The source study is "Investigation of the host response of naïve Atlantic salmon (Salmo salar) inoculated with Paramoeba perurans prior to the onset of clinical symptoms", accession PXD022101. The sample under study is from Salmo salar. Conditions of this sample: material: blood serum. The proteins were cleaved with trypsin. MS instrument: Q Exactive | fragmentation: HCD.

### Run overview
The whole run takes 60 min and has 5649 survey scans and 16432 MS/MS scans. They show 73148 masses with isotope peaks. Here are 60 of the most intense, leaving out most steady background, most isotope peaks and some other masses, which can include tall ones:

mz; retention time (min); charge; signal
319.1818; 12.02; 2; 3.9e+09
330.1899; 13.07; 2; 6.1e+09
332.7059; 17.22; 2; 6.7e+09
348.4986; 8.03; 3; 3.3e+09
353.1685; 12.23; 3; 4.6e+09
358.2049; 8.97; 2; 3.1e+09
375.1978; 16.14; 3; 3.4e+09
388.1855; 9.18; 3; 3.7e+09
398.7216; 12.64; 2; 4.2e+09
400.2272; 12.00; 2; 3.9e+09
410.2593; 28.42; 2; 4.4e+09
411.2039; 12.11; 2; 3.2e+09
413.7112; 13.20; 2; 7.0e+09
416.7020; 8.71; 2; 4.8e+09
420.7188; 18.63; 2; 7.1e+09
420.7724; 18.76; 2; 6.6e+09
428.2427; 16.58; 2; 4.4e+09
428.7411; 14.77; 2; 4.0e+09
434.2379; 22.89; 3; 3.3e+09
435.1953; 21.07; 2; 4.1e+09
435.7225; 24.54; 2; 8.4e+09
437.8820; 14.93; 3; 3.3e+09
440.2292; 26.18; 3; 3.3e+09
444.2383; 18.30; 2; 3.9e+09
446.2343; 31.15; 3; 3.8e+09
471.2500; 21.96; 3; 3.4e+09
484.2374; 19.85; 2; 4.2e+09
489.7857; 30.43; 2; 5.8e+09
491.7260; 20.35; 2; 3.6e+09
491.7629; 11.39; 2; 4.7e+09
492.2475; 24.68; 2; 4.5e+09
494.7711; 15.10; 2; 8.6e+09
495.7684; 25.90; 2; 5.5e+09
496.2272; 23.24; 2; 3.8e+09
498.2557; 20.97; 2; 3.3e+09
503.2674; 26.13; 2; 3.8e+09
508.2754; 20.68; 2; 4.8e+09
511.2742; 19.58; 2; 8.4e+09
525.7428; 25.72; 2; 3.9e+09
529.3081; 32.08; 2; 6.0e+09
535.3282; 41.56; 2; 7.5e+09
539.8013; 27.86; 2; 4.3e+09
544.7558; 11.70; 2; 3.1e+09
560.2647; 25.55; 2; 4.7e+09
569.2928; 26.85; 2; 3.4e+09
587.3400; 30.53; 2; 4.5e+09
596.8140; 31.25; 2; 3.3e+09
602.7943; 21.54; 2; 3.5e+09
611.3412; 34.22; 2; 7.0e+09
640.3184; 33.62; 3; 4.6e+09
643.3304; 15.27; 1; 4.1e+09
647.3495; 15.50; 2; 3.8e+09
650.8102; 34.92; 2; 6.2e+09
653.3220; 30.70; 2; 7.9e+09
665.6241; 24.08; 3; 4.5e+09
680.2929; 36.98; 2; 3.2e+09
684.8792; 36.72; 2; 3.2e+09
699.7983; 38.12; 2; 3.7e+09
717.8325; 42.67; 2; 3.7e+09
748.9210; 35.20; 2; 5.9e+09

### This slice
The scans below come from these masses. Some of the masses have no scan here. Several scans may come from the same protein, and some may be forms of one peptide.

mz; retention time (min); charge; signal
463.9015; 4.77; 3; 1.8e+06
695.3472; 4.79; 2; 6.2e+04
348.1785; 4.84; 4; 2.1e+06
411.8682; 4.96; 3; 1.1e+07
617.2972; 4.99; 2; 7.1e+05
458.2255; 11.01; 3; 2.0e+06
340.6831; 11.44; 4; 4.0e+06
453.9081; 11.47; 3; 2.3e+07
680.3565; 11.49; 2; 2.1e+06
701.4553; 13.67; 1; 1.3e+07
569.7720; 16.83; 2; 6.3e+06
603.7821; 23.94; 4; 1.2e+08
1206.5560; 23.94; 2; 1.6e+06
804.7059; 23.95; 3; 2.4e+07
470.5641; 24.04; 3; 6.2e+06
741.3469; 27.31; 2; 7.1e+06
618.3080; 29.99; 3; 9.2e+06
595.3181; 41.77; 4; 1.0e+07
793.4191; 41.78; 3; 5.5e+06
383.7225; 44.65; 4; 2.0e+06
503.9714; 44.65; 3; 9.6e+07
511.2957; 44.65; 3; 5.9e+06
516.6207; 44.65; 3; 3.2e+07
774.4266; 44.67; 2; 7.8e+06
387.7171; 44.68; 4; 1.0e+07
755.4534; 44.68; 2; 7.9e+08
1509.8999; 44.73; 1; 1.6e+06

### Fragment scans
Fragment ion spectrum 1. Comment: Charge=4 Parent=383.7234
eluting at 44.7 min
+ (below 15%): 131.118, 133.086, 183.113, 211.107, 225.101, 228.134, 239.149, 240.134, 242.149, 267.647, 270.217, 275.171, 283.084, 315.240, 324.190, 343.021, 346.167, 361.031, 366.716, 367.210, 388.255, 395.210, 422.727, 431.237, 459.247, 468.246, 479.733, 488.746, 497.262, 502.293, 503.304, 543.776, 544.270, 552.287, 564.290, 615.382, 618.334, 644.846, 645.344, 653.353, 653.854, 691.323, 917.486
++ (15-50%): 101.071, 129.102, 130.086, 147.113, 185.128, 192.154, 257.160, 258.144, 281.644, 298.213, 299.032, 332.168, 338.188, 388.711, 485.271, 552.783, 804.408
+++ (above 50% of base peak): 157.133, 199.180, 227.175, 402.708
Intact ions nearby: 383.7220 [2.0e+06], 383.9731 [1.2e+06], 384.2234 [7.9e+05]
Candidate: IIAIQNEILNLQK + a sodium ion in place of a proton (+21.982 Da) (site open) (0.90)
Source protein: Leucine-rich repeat-containing protein DDB_G0290503 isoform X1 (LOC106569441, A0ABM3CUI0)
Peak annotations: 101.07 (imm. Q), 129.10 (y1-H2O), 130.09 (y1-NH3), 147.11 (y1), 199.18 (a2), 227.18 (b2), 257.16 (y2-H2O), 258.14 (y2-NH3), 270.22 (a3), 275.17 (y2), 298.21 (b3), 388.26 (y3), 485.27 (y4-NH3), 502.29 (y4), 552.78 (y9-NH3^2), 615.38 (y5), 644.85 (y11-NH3^2), 645.34 (y11-NH3^2 13C), 653.35 (y11^2), 653.85 (y11^2 13C)

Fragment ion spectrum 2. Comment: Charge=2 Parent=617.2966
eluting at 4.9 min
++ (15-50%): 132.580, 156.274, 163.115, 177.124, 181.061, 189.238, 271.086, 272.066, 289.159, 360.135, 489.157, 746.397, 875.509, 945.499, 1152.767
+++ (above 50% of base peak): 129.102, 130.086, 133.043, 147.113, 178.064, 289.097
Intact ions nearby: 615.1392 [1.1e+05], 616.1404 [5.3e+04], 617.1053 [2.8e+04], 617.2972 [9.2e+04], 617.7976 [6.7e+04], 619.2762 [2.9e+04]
Candidate: C[+57.0215]QAQNKDLEK (0.90)
Source protein: Leucine-rich repeat-containing protein DDB_G0290503 isoform X1 (LOC106569441, A0ABM3CUI0)
Peak annotations: 129.10 (y1-H2O), 130.09 (y1-NH3), 133.04 (a1), 147.11 (y1), 271.09 (b2-H2O), 272.07 (b2-NH3), 289.10 (b2), 360.14 (b3), 746.40 (y6), 945.50 (y8)

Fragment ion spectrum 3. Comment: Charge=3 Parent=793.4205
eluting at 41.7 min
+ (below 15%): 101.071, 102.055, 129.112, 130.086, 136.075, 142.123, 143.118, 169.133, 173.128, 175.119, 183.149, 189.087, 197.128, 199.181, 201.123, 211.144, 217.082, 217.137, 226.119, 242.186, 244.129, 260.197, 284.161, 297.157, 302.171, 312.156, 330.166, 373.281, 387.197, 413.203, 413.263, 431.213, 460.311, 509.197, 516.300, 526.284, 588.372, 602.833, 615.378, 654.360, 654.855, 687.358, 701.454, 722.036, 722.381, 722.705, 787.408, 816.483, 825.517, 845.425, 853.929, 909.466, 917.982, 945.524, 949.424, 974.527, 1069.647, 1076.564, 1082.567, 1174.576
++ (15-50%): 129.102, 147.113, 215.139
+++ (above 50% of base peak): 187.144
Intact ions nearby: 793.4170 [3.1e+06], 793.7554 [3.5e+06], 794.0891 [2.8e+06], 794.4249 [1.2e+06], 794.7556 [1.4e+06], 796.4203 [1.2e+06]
Candidate: TLSELKQTSADKMEDLQSLLK (0.99)
Source protein: Leucine-rich repeat-containing protein DDB_G0290503 isoform X1 (LOC106569441, A0ABM3CUI0)
Peak annotations: 101.07 (imm. Q), 102.06 (imm. E), 129.10 (y1-H2O), 130.09 (y1-NH3), 147.11 (y1), 173.13 (internal LS-CO), 187.14 (y3^2), 189.09 (internal TS), 197.13 (b2-H2O), 201.12 (internal LS), 215.14 (b2), 217.08 (internal SE), 242.19 (y2-H2O), 244.13 (internal DK), 260.20 (y2), 284.16 (b3-H2O), 302.17 (b3), 312.16 (internal LSE-H2O), 330.17 (internal LSE), 373.28 (y3), 413.20 (b4-H2O), 431.21 (b4), 460.31 (y4), 526.28 (b5-H2O), 588.37 (y5), 602.83 (y10^2), 687.36 (y12-NH3^2), 701.45 (y6), 816.48 (y7), 845.43 (y15-NH3^2), 853.93 (y15^2), 909.47 (y16-NH3^2), 917.98 (y16^2), 945.52 (y8), 974.53 (y17^2), 1076.56 (y9), 1082.57 (y19^2)

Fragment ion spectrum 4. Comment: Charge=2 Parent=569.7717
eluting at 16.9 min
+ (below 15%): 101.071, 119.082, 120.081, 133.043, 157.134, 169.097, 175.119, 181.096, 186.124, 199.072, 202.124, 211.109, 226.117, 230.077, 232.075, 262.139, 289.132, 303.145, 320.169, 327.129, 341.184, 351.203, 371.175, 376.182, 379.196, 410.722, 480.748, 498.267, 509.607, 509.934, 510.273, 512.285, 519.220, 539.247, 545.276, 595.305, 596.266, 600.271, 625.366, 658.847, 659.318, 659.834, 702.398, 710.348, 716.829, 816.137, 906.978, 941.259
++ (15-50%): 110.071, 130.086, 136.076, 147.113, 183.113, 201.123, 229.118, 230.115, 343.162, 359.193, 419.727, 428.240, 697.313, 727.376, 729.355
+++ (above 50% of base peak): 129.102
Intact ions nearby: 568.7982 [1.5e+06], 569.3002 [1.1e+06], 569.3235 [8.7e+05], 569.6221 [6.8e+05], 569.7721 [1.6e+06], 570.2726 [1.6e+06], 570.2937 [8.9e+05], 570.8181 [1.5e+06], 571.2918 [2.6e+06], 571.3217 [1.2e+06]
Candidate: LDNVTGYNDK (0.99)
Source protein: Leucine-rich repeat-containing protein DDB_G0290503 isoform X1 (LOC106569441, A0ABM3CUI0)
Peak annotations: 129.10 (y1-H2O), 130.09 (y1-NH3), 136.08 (imm. Y), 147.11 (y1), 201.12 (a2), 202.12 (a2 13C), 211.11 (b2-H2O), 229.12 (b2), 262.14 (y2), 343.16 (b3), 376.18 (y3), 539.25 (y4), 596.27 (y5), 697.31 (y6)

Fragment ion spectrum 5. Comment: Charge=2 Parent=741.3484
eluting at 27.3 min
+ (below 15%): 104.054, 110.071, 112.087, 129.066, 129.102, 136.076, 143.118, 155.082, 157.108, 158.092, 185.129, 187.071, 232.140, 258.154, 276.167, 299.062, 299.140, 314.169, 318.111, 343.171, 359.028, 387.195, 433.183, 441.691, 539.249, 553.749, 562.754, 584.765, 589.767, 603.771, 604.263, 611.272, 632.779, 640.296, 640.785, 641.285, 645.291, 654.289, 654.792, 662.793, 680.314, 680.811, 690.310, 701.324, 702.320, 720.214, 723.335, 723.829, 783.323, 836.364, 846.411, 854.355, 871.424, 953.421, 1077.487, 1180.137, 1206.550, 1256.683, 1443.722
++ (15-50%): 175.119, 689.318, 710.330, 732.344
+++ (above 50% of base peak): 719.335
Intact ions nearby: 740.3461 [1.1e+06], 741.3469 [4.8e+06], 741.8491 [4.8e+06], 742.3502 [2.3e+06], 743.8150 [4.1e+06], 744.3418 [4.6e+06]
Candidate: IAELENQLQETR plus a calcium ion in place of two protons (+37.947 Da), site not determined (0.40)
Source protein: Leucine-rich repeat-containing protein DDB_G0290503 isoform X1 (LOC106569441, A0ABM3CUI0), if the peptide is right
Peak annotations: 112.09 (imm. R-NH3), 157.11 (y1-H2O), 158.09 (y1-NH3), 175.12 (y1), 185.13 (b2), 258.15 (y2-H2O), 276.17 (y2), 314.17 (b3), 387.20 (y3-H2O), 584.77 (y9^2), 732.34 (parent-H2O^2), 871.42 (y7-NH3), 1077.49 (b9)

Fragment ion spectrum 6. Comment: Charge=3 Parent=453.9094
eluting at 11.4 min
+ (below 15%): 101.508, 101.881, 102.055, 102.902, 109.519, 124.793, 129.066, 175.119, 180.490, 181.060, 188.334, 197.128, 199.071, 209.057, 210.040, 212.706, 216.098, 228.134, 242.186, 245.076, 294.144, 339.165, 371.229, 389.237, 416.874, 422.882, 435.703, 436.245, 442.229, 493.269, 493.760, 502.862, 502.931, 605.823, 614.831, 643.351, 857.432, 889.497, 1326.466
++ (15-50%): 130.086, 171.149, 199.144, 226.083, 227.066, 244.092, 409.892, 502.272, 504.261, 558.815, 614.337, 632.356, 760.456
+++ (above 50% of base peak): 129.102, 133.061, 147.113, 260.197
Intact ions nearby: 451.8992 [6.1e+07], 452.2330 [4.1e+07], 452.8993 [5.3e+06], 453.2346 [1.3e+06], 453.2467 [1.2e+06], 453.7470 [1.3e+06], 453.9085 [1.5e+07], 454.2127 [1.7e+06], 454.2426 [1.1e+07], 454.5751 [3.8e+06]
Candidate: DQLNEKKDELK (0.99)
Source protein: Leucine-rich repeat-containing protein DDB_G0290503 isoform X1 (LOC106569441, A0ABM3CUI0)
Peak annotations: 102.06 (imm. E), 129.10 (y1-H2O), 130.09 (y1-NH3), 147.11 (y1), 216.10 (a2), 226.08 (b2-H2O), 227.07 (b2-NH3), 228.13 (internal LN), 242.19 (y2-H2O), 244.09 (b2), 245.08 (internal DE), 260.20 (y2), 339.17 (b3-H2O), 371.23 (y3-H2O), 389.24 (y3), 436.25 (y7-H2O^2), 493.27 (y8-H2O^2), 493.76 (y8-NH3^2), 502.27 (y8^2), 504.26 (y4), 558.82 (y9^2), 614.34 (y10-NH3^2), 632.36 (y5), 760.46 (y6), 889.50 (y7)

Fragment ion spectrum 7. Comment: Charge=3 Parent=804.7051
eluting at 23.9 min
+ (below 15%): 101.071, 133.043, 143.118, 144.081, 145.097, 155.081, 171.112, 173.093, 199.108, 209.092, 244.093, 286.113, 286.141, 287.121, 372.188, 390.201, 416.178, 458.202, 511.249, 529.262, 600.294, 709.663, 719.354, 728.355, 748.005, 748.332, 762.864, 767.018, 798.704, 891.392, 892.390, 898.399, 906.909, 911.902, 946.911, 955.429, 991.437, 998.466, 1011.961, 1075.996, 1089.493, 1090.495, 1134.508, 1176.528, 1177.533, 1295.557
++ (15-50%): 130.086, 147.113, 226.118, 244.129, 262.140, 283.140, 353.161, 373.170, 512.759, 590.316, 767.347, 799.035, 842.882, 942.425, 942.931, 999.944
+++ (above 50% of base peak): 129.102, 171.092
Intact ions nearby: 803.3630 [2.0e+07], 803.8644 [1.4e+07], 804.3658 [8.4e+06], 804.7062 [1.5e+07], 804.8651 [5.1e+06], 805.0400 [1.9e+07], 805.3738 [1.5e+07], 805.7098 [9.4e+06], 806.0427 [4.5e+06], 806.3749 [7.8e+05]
Candidate: LGDKDAQC[+57.0215]SGLQDRYDSLQDK (0.99)
Source protein: Leucine-rich repeat-containing protein DDB_G0290503 isoform X1 (LOC106569441, A0ABM3CUI0)
Peak annotations: 101.07 (imm. Q), 129.10 (y1-H2O), 130.09 (y1-NH3), 133.04 (imm. C(cam)), 143.12 (a2), 147.11 (y1), 171.11 (b2), 199.11 (b4-NH3^2), 244.09 (internal QD), 244.13 (y2-H2O), 262.14 (y2), 286.14 (b3), 372.19 (y3-H2O), 373.17 (y3-NH3), 390.20 (y3), 416.18 (internal GDKD), 511.25 (b5-H2O), 512.76 (y8^2), 529.26 (b5), 590.32 (y5), 600.29 (b6), 709.66 (y18^3), 719.35 (y12^2), 728.36 (b7), 748.01 (y19^3), 762.86 (y13^2), 767.02 (y20^3), 767.35 (y20^3 13C), 798.70 (parent-H2O^3), 799.04 (parent-NH3^3), 842.88 (y14^2), 898.40 (y15-NH3^2), 906.91 (y15^2), 911.90 (b16^2), 942.43 (y16^2), 942.93 (y16^2 13C), 946.91 (b17-NH3^2), 955.43 (b17^2), 991.44 (y17-NH3^2), 999.94 (y17^2), 1011.96 (b18^2), 1076.00 (b19^2)

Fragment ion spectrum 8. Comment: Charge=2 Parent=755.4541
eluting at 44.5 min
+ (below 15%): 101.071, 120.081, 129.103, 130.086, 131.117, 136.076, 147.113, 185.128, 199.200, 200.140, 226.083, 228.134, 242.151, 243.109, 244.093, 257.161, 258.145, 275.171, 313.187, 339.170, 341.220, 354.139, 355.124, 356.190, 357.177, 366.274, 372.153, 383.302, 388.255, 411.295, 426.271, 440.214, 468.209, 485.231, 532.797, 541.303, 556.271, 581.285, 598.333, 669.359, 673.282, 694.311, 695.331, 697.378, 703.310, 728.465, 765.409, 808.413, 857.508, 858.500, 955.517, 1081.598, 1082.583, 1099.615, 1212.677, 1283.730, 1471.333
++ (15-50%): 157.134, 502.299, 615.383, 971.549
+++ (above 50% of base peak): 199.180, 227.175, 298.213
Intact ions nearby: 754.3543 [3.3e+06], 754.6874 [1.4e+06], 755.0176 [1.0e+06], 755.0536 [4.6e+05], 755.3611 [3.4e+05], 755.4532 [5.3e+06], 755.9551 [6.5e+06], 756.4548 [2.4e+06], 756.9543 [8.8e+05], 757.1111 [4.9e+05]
Compared with scan 1, the neutral mass is about 21.97 Da lighter. Shared peaks include that scan's b2, b3, y1, y2, y3, y4 and y5.
Candidate: IIAIQNEILNLQK (0.99)
Source protein: Leucine-rich repeat-containing protein DDB_G0290503 isoform X1 (LOC106569441, A0ABM3CUI0)
Peak annotations: 101.07 (imm. Q), 129.10 (y1-H2O), 130.09 (y1-NH3), 147.11 (y1), 157.13 (internal IA-CO), 185.13 (internal IA), 199.18 (a2), 200.14 (internal LN-CO), 226.08 (internal NE-H2O), 227.18 (b2), 228.13 (internal LN), 242.15 (internal IQ), 243.11 (internal QN), 244.09 (internal NE), 257.16 (y2-H2O), 258.15 (y2-NH3), 275.17 (y2), 298.21 (b3), 313.19 (internal AIQ), 341.22 (internal ILN), 354.14 (internal QNE-H2O), 356.19 (internal IQN), 357.18 (internal NEI), 372.15 (internal QNE), 383.30 (a4), 388.26 (y3), 411.30 (b4), 426.27 (internal IAIQ), 502.30 (y4), 541.30 (y9-H2O^2), 598.33 (y10-NH3^2), 615.38 (y5), 728.47 (y6), 765.41 (b7-NH3), 857.51 (y7), 971.55 (y8), 1081.60 (y9-H2O), 1082.58 (y9-NH3), 1099.62 (y9), 1283.73 (y11)

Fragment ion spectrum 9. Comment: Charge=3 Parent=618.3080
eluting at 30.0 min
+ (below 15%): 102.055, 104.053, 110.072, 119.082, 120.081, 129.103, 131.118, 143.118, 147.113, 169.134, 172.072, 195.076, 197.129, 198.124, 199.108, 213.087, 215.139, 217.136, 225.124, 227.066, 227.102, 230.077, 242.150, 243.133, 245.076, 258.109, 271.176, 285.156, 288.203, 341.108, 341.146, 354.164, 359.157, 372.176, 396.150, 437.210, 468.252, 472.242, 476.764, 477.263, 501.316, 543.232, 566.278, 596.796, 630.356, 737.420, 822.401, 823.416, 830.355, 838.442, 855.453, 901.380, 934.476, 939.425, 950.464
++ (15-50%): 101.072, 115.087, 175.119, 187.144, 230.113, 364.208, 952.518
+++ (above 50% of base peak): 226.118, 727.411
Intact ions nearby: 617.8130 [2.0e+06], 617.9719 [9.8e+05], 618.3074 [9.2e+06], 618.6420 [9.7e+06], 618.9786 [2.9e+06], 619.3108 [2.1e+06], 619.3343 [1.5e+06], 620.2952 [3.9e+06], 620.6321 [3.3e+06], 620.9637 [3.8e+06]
Candidate: TQELEDNAPQPENVLR (0.99)
Source protein: Leucine-rich repeat-containing protein DDB_G0290503 isoform X1 (LOC106569441, A0ABM3CUI0)
Peak annotations: 101.07 (imm. Q), 102.06 (imm. E), 175.12 (y1), 198.12 (internal PQ-CO), 199.11 (internal PE-CO), 213.09 (b2-NH3), 215.14 (internal EL-CO), 225.12 (internal EL-H2O), 226.12 (internal PQ), 227.07 (internal ED-H2O), 227.10 (internal PE), 230.08 (internal DN), 230.11 (b2), 243.13 (internal EL), 245.08 (internal ED), 258.11 (internal QE), 271.18 (y2-NH3), 288.20 (y2), 341.15 (b3-H2O), 354.16 (internal ELE-H2O), 359.16 (b3), 364.21 (y6^2), 372.18 (internal ELE), 468.25 (y8-NH3^2), 472.24 (b4), 476.76 (y8^2), 477.26 (y8^2 13C), 501.32 (y4), 630.36 (y5), 727.41 (y6), 830.36 (b7), 838.44 (y7-NH3), 901.38 (b8), 952.52 (y8)

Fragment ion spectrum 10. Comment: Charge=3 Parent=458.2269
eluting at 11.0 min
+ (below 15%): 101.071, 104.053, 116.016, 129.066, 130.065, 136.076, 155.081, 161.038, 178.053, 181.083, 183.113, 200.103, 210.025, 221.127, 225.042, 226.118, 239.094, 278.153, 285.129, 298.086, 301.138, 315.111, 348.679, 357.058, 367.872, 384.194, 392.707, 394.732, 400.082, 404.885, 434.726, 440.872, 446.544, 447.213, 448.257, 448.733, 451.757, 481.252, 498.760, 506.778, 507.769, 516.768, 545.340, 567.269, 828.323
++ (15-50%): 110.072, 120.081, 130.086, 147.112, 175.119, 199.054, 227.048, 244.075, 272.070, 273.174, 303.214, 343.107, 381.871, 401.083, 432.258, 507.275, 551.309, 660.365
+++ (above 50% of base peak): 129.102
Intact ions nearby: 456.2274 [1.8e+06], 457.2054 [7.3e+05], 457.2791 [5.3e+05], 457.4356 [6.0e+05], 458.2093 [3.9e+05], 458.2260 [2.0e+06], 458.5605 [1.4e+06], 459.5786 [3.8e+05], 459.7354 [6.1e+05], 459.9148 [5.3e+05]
Candidate: C[+57.0215]Q[-17.0265]AQNKDLEKR (0.85)
Source protein: Leucine-rich repeat-containing protein DDB_G0290503 isoform X1 (LOC106569441, A0ABM3CUI0)
Peak annotations: 101.07 (imm. Q), 175.12 (y1), 244.08 (a2), 272.07 (b2), 273.17 (y4^2), 303.21 (y2), 315.11 (a3), 343.11 (b3), 367.87 (y9^3), 394.73 (y6^2), 404.89 (y10^3), 432.26 (y3), 451.76 (y7^2), 506.78 (y8-H2O^2), 507.28 (y8-NH3^2), 545.34 (y4), 551.31 (y9^2), 660.37 (y5), 828.32 (b7)

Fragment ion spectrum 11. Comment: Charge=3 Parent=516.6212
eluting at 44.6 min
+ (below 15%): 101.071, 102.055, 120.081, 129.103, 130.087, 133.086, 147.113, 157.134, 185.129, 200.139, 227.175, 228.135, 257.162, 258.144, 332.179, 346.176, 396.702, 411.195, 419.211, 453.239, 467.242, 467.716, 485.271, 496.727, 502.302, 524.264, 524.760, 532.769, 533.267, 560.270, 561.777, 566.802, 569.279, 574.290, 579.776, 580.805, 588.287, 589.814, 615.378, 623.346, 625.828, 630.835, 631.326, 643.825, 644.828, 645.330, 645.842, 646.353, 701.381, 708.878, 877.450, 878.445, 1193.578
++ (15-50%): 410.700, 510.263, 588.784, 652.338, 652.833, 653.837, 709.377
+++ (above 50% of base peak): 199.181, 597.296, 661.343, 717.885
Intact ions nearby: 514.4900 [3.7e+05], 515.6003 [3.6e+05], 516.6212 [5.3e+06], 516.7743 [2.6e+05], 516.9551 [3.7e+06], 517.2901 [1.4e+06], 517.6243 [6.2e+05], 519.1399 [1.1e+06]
Compared with scan 8, this peptide measures about 37.95 Da heavier. Shared peaks include scan 8's b2, y1, y4 and y5.
Candidate: IIAIQNEILNLQK plus a calcium ion in place of two protons (+37.947 Da), site not determined (0.90)
Source protein: Leucine-rich repeat-containing protein DDB_G0290503 isoform X1 (LOC106569441, A0ABM3CUI0)
Peak annotations: 101.07 (imm. Q), 129.10 (y1-H2O), 130.09 (y1-NH3), 147.11 (y1), 157.13 (internal IA-CO), 185.13 (internal IA), 199.18 (a2), 200.14 (internal LN-CO), 227.18 (b2), 228.14 (internal LN), 257.16 (y2-H2O), 258.14 (y2-NH3), 485.27 (y4-NH3), 502.30 (y4), 560.27 (y9-H2O^2), 569.28 (y9^2), 615.38 (y5), 625.83 (y10^2), 652.34 (y11-H2O^2), 652.83 (y11-NH3^2), 661.34 (y11^2), 708.88 (y12-H2O^2), 709.38 (y12-NH3^2), 717.89 (y12^2), 877.45 (y7-H2O), 878.45 (y7-NH3)

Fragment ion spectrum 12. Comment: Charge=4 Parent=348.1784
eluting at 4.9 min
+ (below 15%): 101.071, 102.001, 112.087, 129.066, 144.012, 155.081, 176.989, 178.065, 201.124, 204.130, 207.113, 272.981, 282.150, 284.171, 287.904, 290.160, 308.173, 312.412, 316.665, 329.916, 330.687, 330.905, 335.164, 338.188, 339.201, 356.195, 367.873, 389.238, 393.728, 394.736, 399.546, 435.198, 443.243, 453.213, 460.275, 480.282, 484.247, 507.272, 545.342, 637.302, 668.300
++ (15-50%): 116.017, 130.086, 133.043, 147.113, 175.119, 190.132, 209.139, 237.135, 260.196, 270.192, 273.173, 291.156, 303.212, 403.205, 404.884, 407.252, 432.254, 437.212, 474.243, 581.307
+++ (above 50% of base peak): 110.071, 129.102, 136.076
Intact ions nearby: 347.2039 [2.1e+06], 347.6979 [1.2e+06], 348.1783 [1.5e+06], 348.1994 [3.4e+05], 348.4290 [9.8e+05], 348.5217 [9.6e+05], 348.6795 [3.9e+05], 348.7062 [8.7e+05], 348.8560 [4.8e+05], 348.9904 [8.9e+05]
Relative to scan 10, this peptide measures about 17.03 Da heavier. Shared peaks include that scan's y1, y2, y3, y4, y4^2, y6^2 and y9^3.
Candidate: C[+57.0215]QAQNKDLEKR (0.99)
Source protein: Leucine-rich repeat-containing protein DDB_G0290503 isoform X1 (LOC106569441, A0ABM3CUI0)
Peak annotations: 101.07 (imm. Q), 112.09 (imm. R-NH3), 133.04 (a1), 175.12 (y1), 273.17 (y4^2), 303.21 (y2), 308.17 (y10^4), 330.69 (y5^2), 367.87 (y9^3), 394.74 (y6^2), 432.25 (y3), 443.24 (y7-NH3^2), 507.27 (y8-NH3^2), 545.34 (y4)
Probably mixed in: RLHYANNR (3+, m/z 348.52): 270.19 (b2), 403.21 (y3), 407.25 (b3), 474.24 (y4), 637.30 (y5)

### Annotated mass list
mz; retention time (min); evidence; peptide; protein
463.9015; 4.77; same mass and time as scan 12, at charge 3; C[+57.0215]QAQNKDLEKR; Leucine-rich repeat-containing protein DDB_G0290503 isoform X1 (A0ABM3CUI0)
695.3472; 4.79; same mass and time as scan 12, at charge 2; C[+57.0215]QAQNKDLEKR; Leucine-rich repeat-containing protein DDB_G0290503 isoform X1 (A0ABM3CUI0)
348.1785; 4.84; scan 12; C[+57.0215]QAQNKDLEKR; Leucine-rich repeat-containing protein DDB_G0290503 isoform X1 (A0ABM3CUI0)
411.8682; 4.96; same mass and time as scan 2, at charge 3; C[+57.0215]QAQNKDLEK; Leucine-rich repeat-containing protein DDB_G0290503 isoform X1 (A0ABM3CUI0)
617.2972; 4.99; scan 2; C[+57.0215]QAQNKDLEK; Leucine-rich repeat-containing protein DDB_G0290503 isoform X1 (A0ABM3CUI0)
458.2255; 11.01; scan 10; C[+57.0215]Q[-17.0265]AQNKDLEKR; Leucine-rich repeat-containing protein DDB_G0290503 isoform X1 (A0ABM3CUI0)
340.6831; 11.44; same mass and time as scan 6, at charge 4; DQLNEKKDELK; Leucine-rich repeat-containing protein DDB_G0290503 isoform X1 (A0ABM3CUI0)
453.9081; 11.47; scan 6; DQLNEKKDELK; Leucine-rich repeat-containing protein DDB_G0290503 isoform X1 (A0ABM3CUI0)
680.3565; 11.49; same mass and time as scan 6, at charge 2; DQLNEKKDELK; Leucine-rich repeat-containing protein DDB_G0290503 isoform X1 (A0ABM3CUI0)
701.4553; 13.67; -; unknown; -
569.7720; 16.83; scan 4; LDNVTGYNDK; Leucine-rich repeat-containing protein DDB_G0290503 isoform X1 (A0ABM3CUI0)
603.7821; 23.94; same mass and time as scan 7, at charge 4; LGDKDAQC[+57.0215]SGLQDRYDSLQDK; Leucine-rich repeat-containing protein DDB_G0290503 isoform X1 (A0ABM3CUI0)
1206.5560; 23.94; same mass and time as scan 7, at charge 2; LGDKDAQC[+57.0215]SGLQDRYDSLQDK; Leucine-rich repeat-containing protein DDB_G0290503 isoform X1 (A0ABM3CUI0)
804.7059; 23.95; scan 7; LGDKDAQC[+57.0215]SGLQDRYDSLQDK; Leucine-rich repeat-containing protein DDB_G0290503 isoform X1 (A0ABM3CUI0)
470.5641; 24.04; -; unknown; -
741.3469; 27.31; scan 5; IAELENQLQETR with a calcium ion in place of two protons (+37.947 Da); the site is not settled (only a guess); Leucine-rich repeat-containing protein DDB_G0290503 isoform X1 (A0ABM3CUI0), if the peptide is right
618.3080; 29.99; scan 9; TQELEDNAPQPENVLR; Leucine-rich repeat-containing protein DDB_G0290503 isoform X1 (A0ABM3CUI0)
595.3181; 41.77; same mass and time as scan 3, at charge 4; TLSELKQTSADKMEDLQSLLK; Leucine-rich repeat-containing protein DDB_G0290503 isoform X1 (A0ABM3CUI0)
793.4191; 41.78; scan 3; TLSELKQTSADKMEDLQSLLK; Leucine-rich repeat-containing protein DDB_G0290503 isoform X1 (A0ABM3CUI0)
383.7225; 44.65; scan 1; IIAIQNEILNLQK and a sodium ion in place of a proton (+21.982 Da), position not fixed by the fragments; Leucine-rich repeat-containing protein DDB_G0290503 isoform X1 (A0ABM3CUI0)
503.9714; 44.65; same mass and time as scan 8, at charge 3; IIAIQNEILNLQK; Leucine-rich repeat-containing protein DDB_G0290503 isoform X1 (A0ABM3CUI0)
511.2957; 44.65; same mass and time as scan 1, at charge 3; IIAIQNEILNLQK and a sodium ion in place of a proton (+21.982 Da), position not fixed by the fragments; Leucine-rich repeat-containing protein DDB_G0290503 isoform X1 (A0ABM3CUI0)
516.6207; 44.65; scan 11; IIAIQNEILNLQK + a calcium ion in place of two protons (+37.947 Da) (site open); Leucine-rich repeat-containing protein DDB_G0290503 isoform X1 (A0ABM3CUI0)
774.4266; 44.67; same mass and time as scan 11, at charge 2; IIAIQNEILNLQK with a calcium ion in place of two protons (+37.947 Da) (unlocalised); Leucine-rich repeat-containing protein DDB_G0290503 isoform X1 (A0ABM3CUI0)
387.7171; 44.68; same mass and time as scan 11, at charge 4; IIAIQNEILNLQK with a calcium ion in place of two protons (+37.947 Da); the site is not settled; Leucine-rich repeat-containing protein DDB_G0290503 isoform X1 (A0ABM3CUI0)
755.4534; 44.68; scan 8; IIAIQNEILNLQK; Leucine-rich repeat-containing protein DDB_G0290503 isoform X1 (A0ABM3CUI0)
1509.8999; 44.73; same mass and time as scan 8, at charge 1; IIAIQNEILNLQK; Leucine-rich repeat-containing protein DDB_G0290503 isoform X1 (A0ABM3CUI0)

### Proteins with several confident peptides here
- Scans 1, 2, 3, 4, 6, 7, 8, 9, 10, 11 and 12: 8 peptides of Leucine-rich repeat-containing protein DDB_G0290503 isoform X1 (LOC106569441, A0ABM3CUI0). These scans cover residues 753-784, 792-801, 845-873, 949-959 and 985-1005 of its 2322 residues. Scan 5 may belong here too.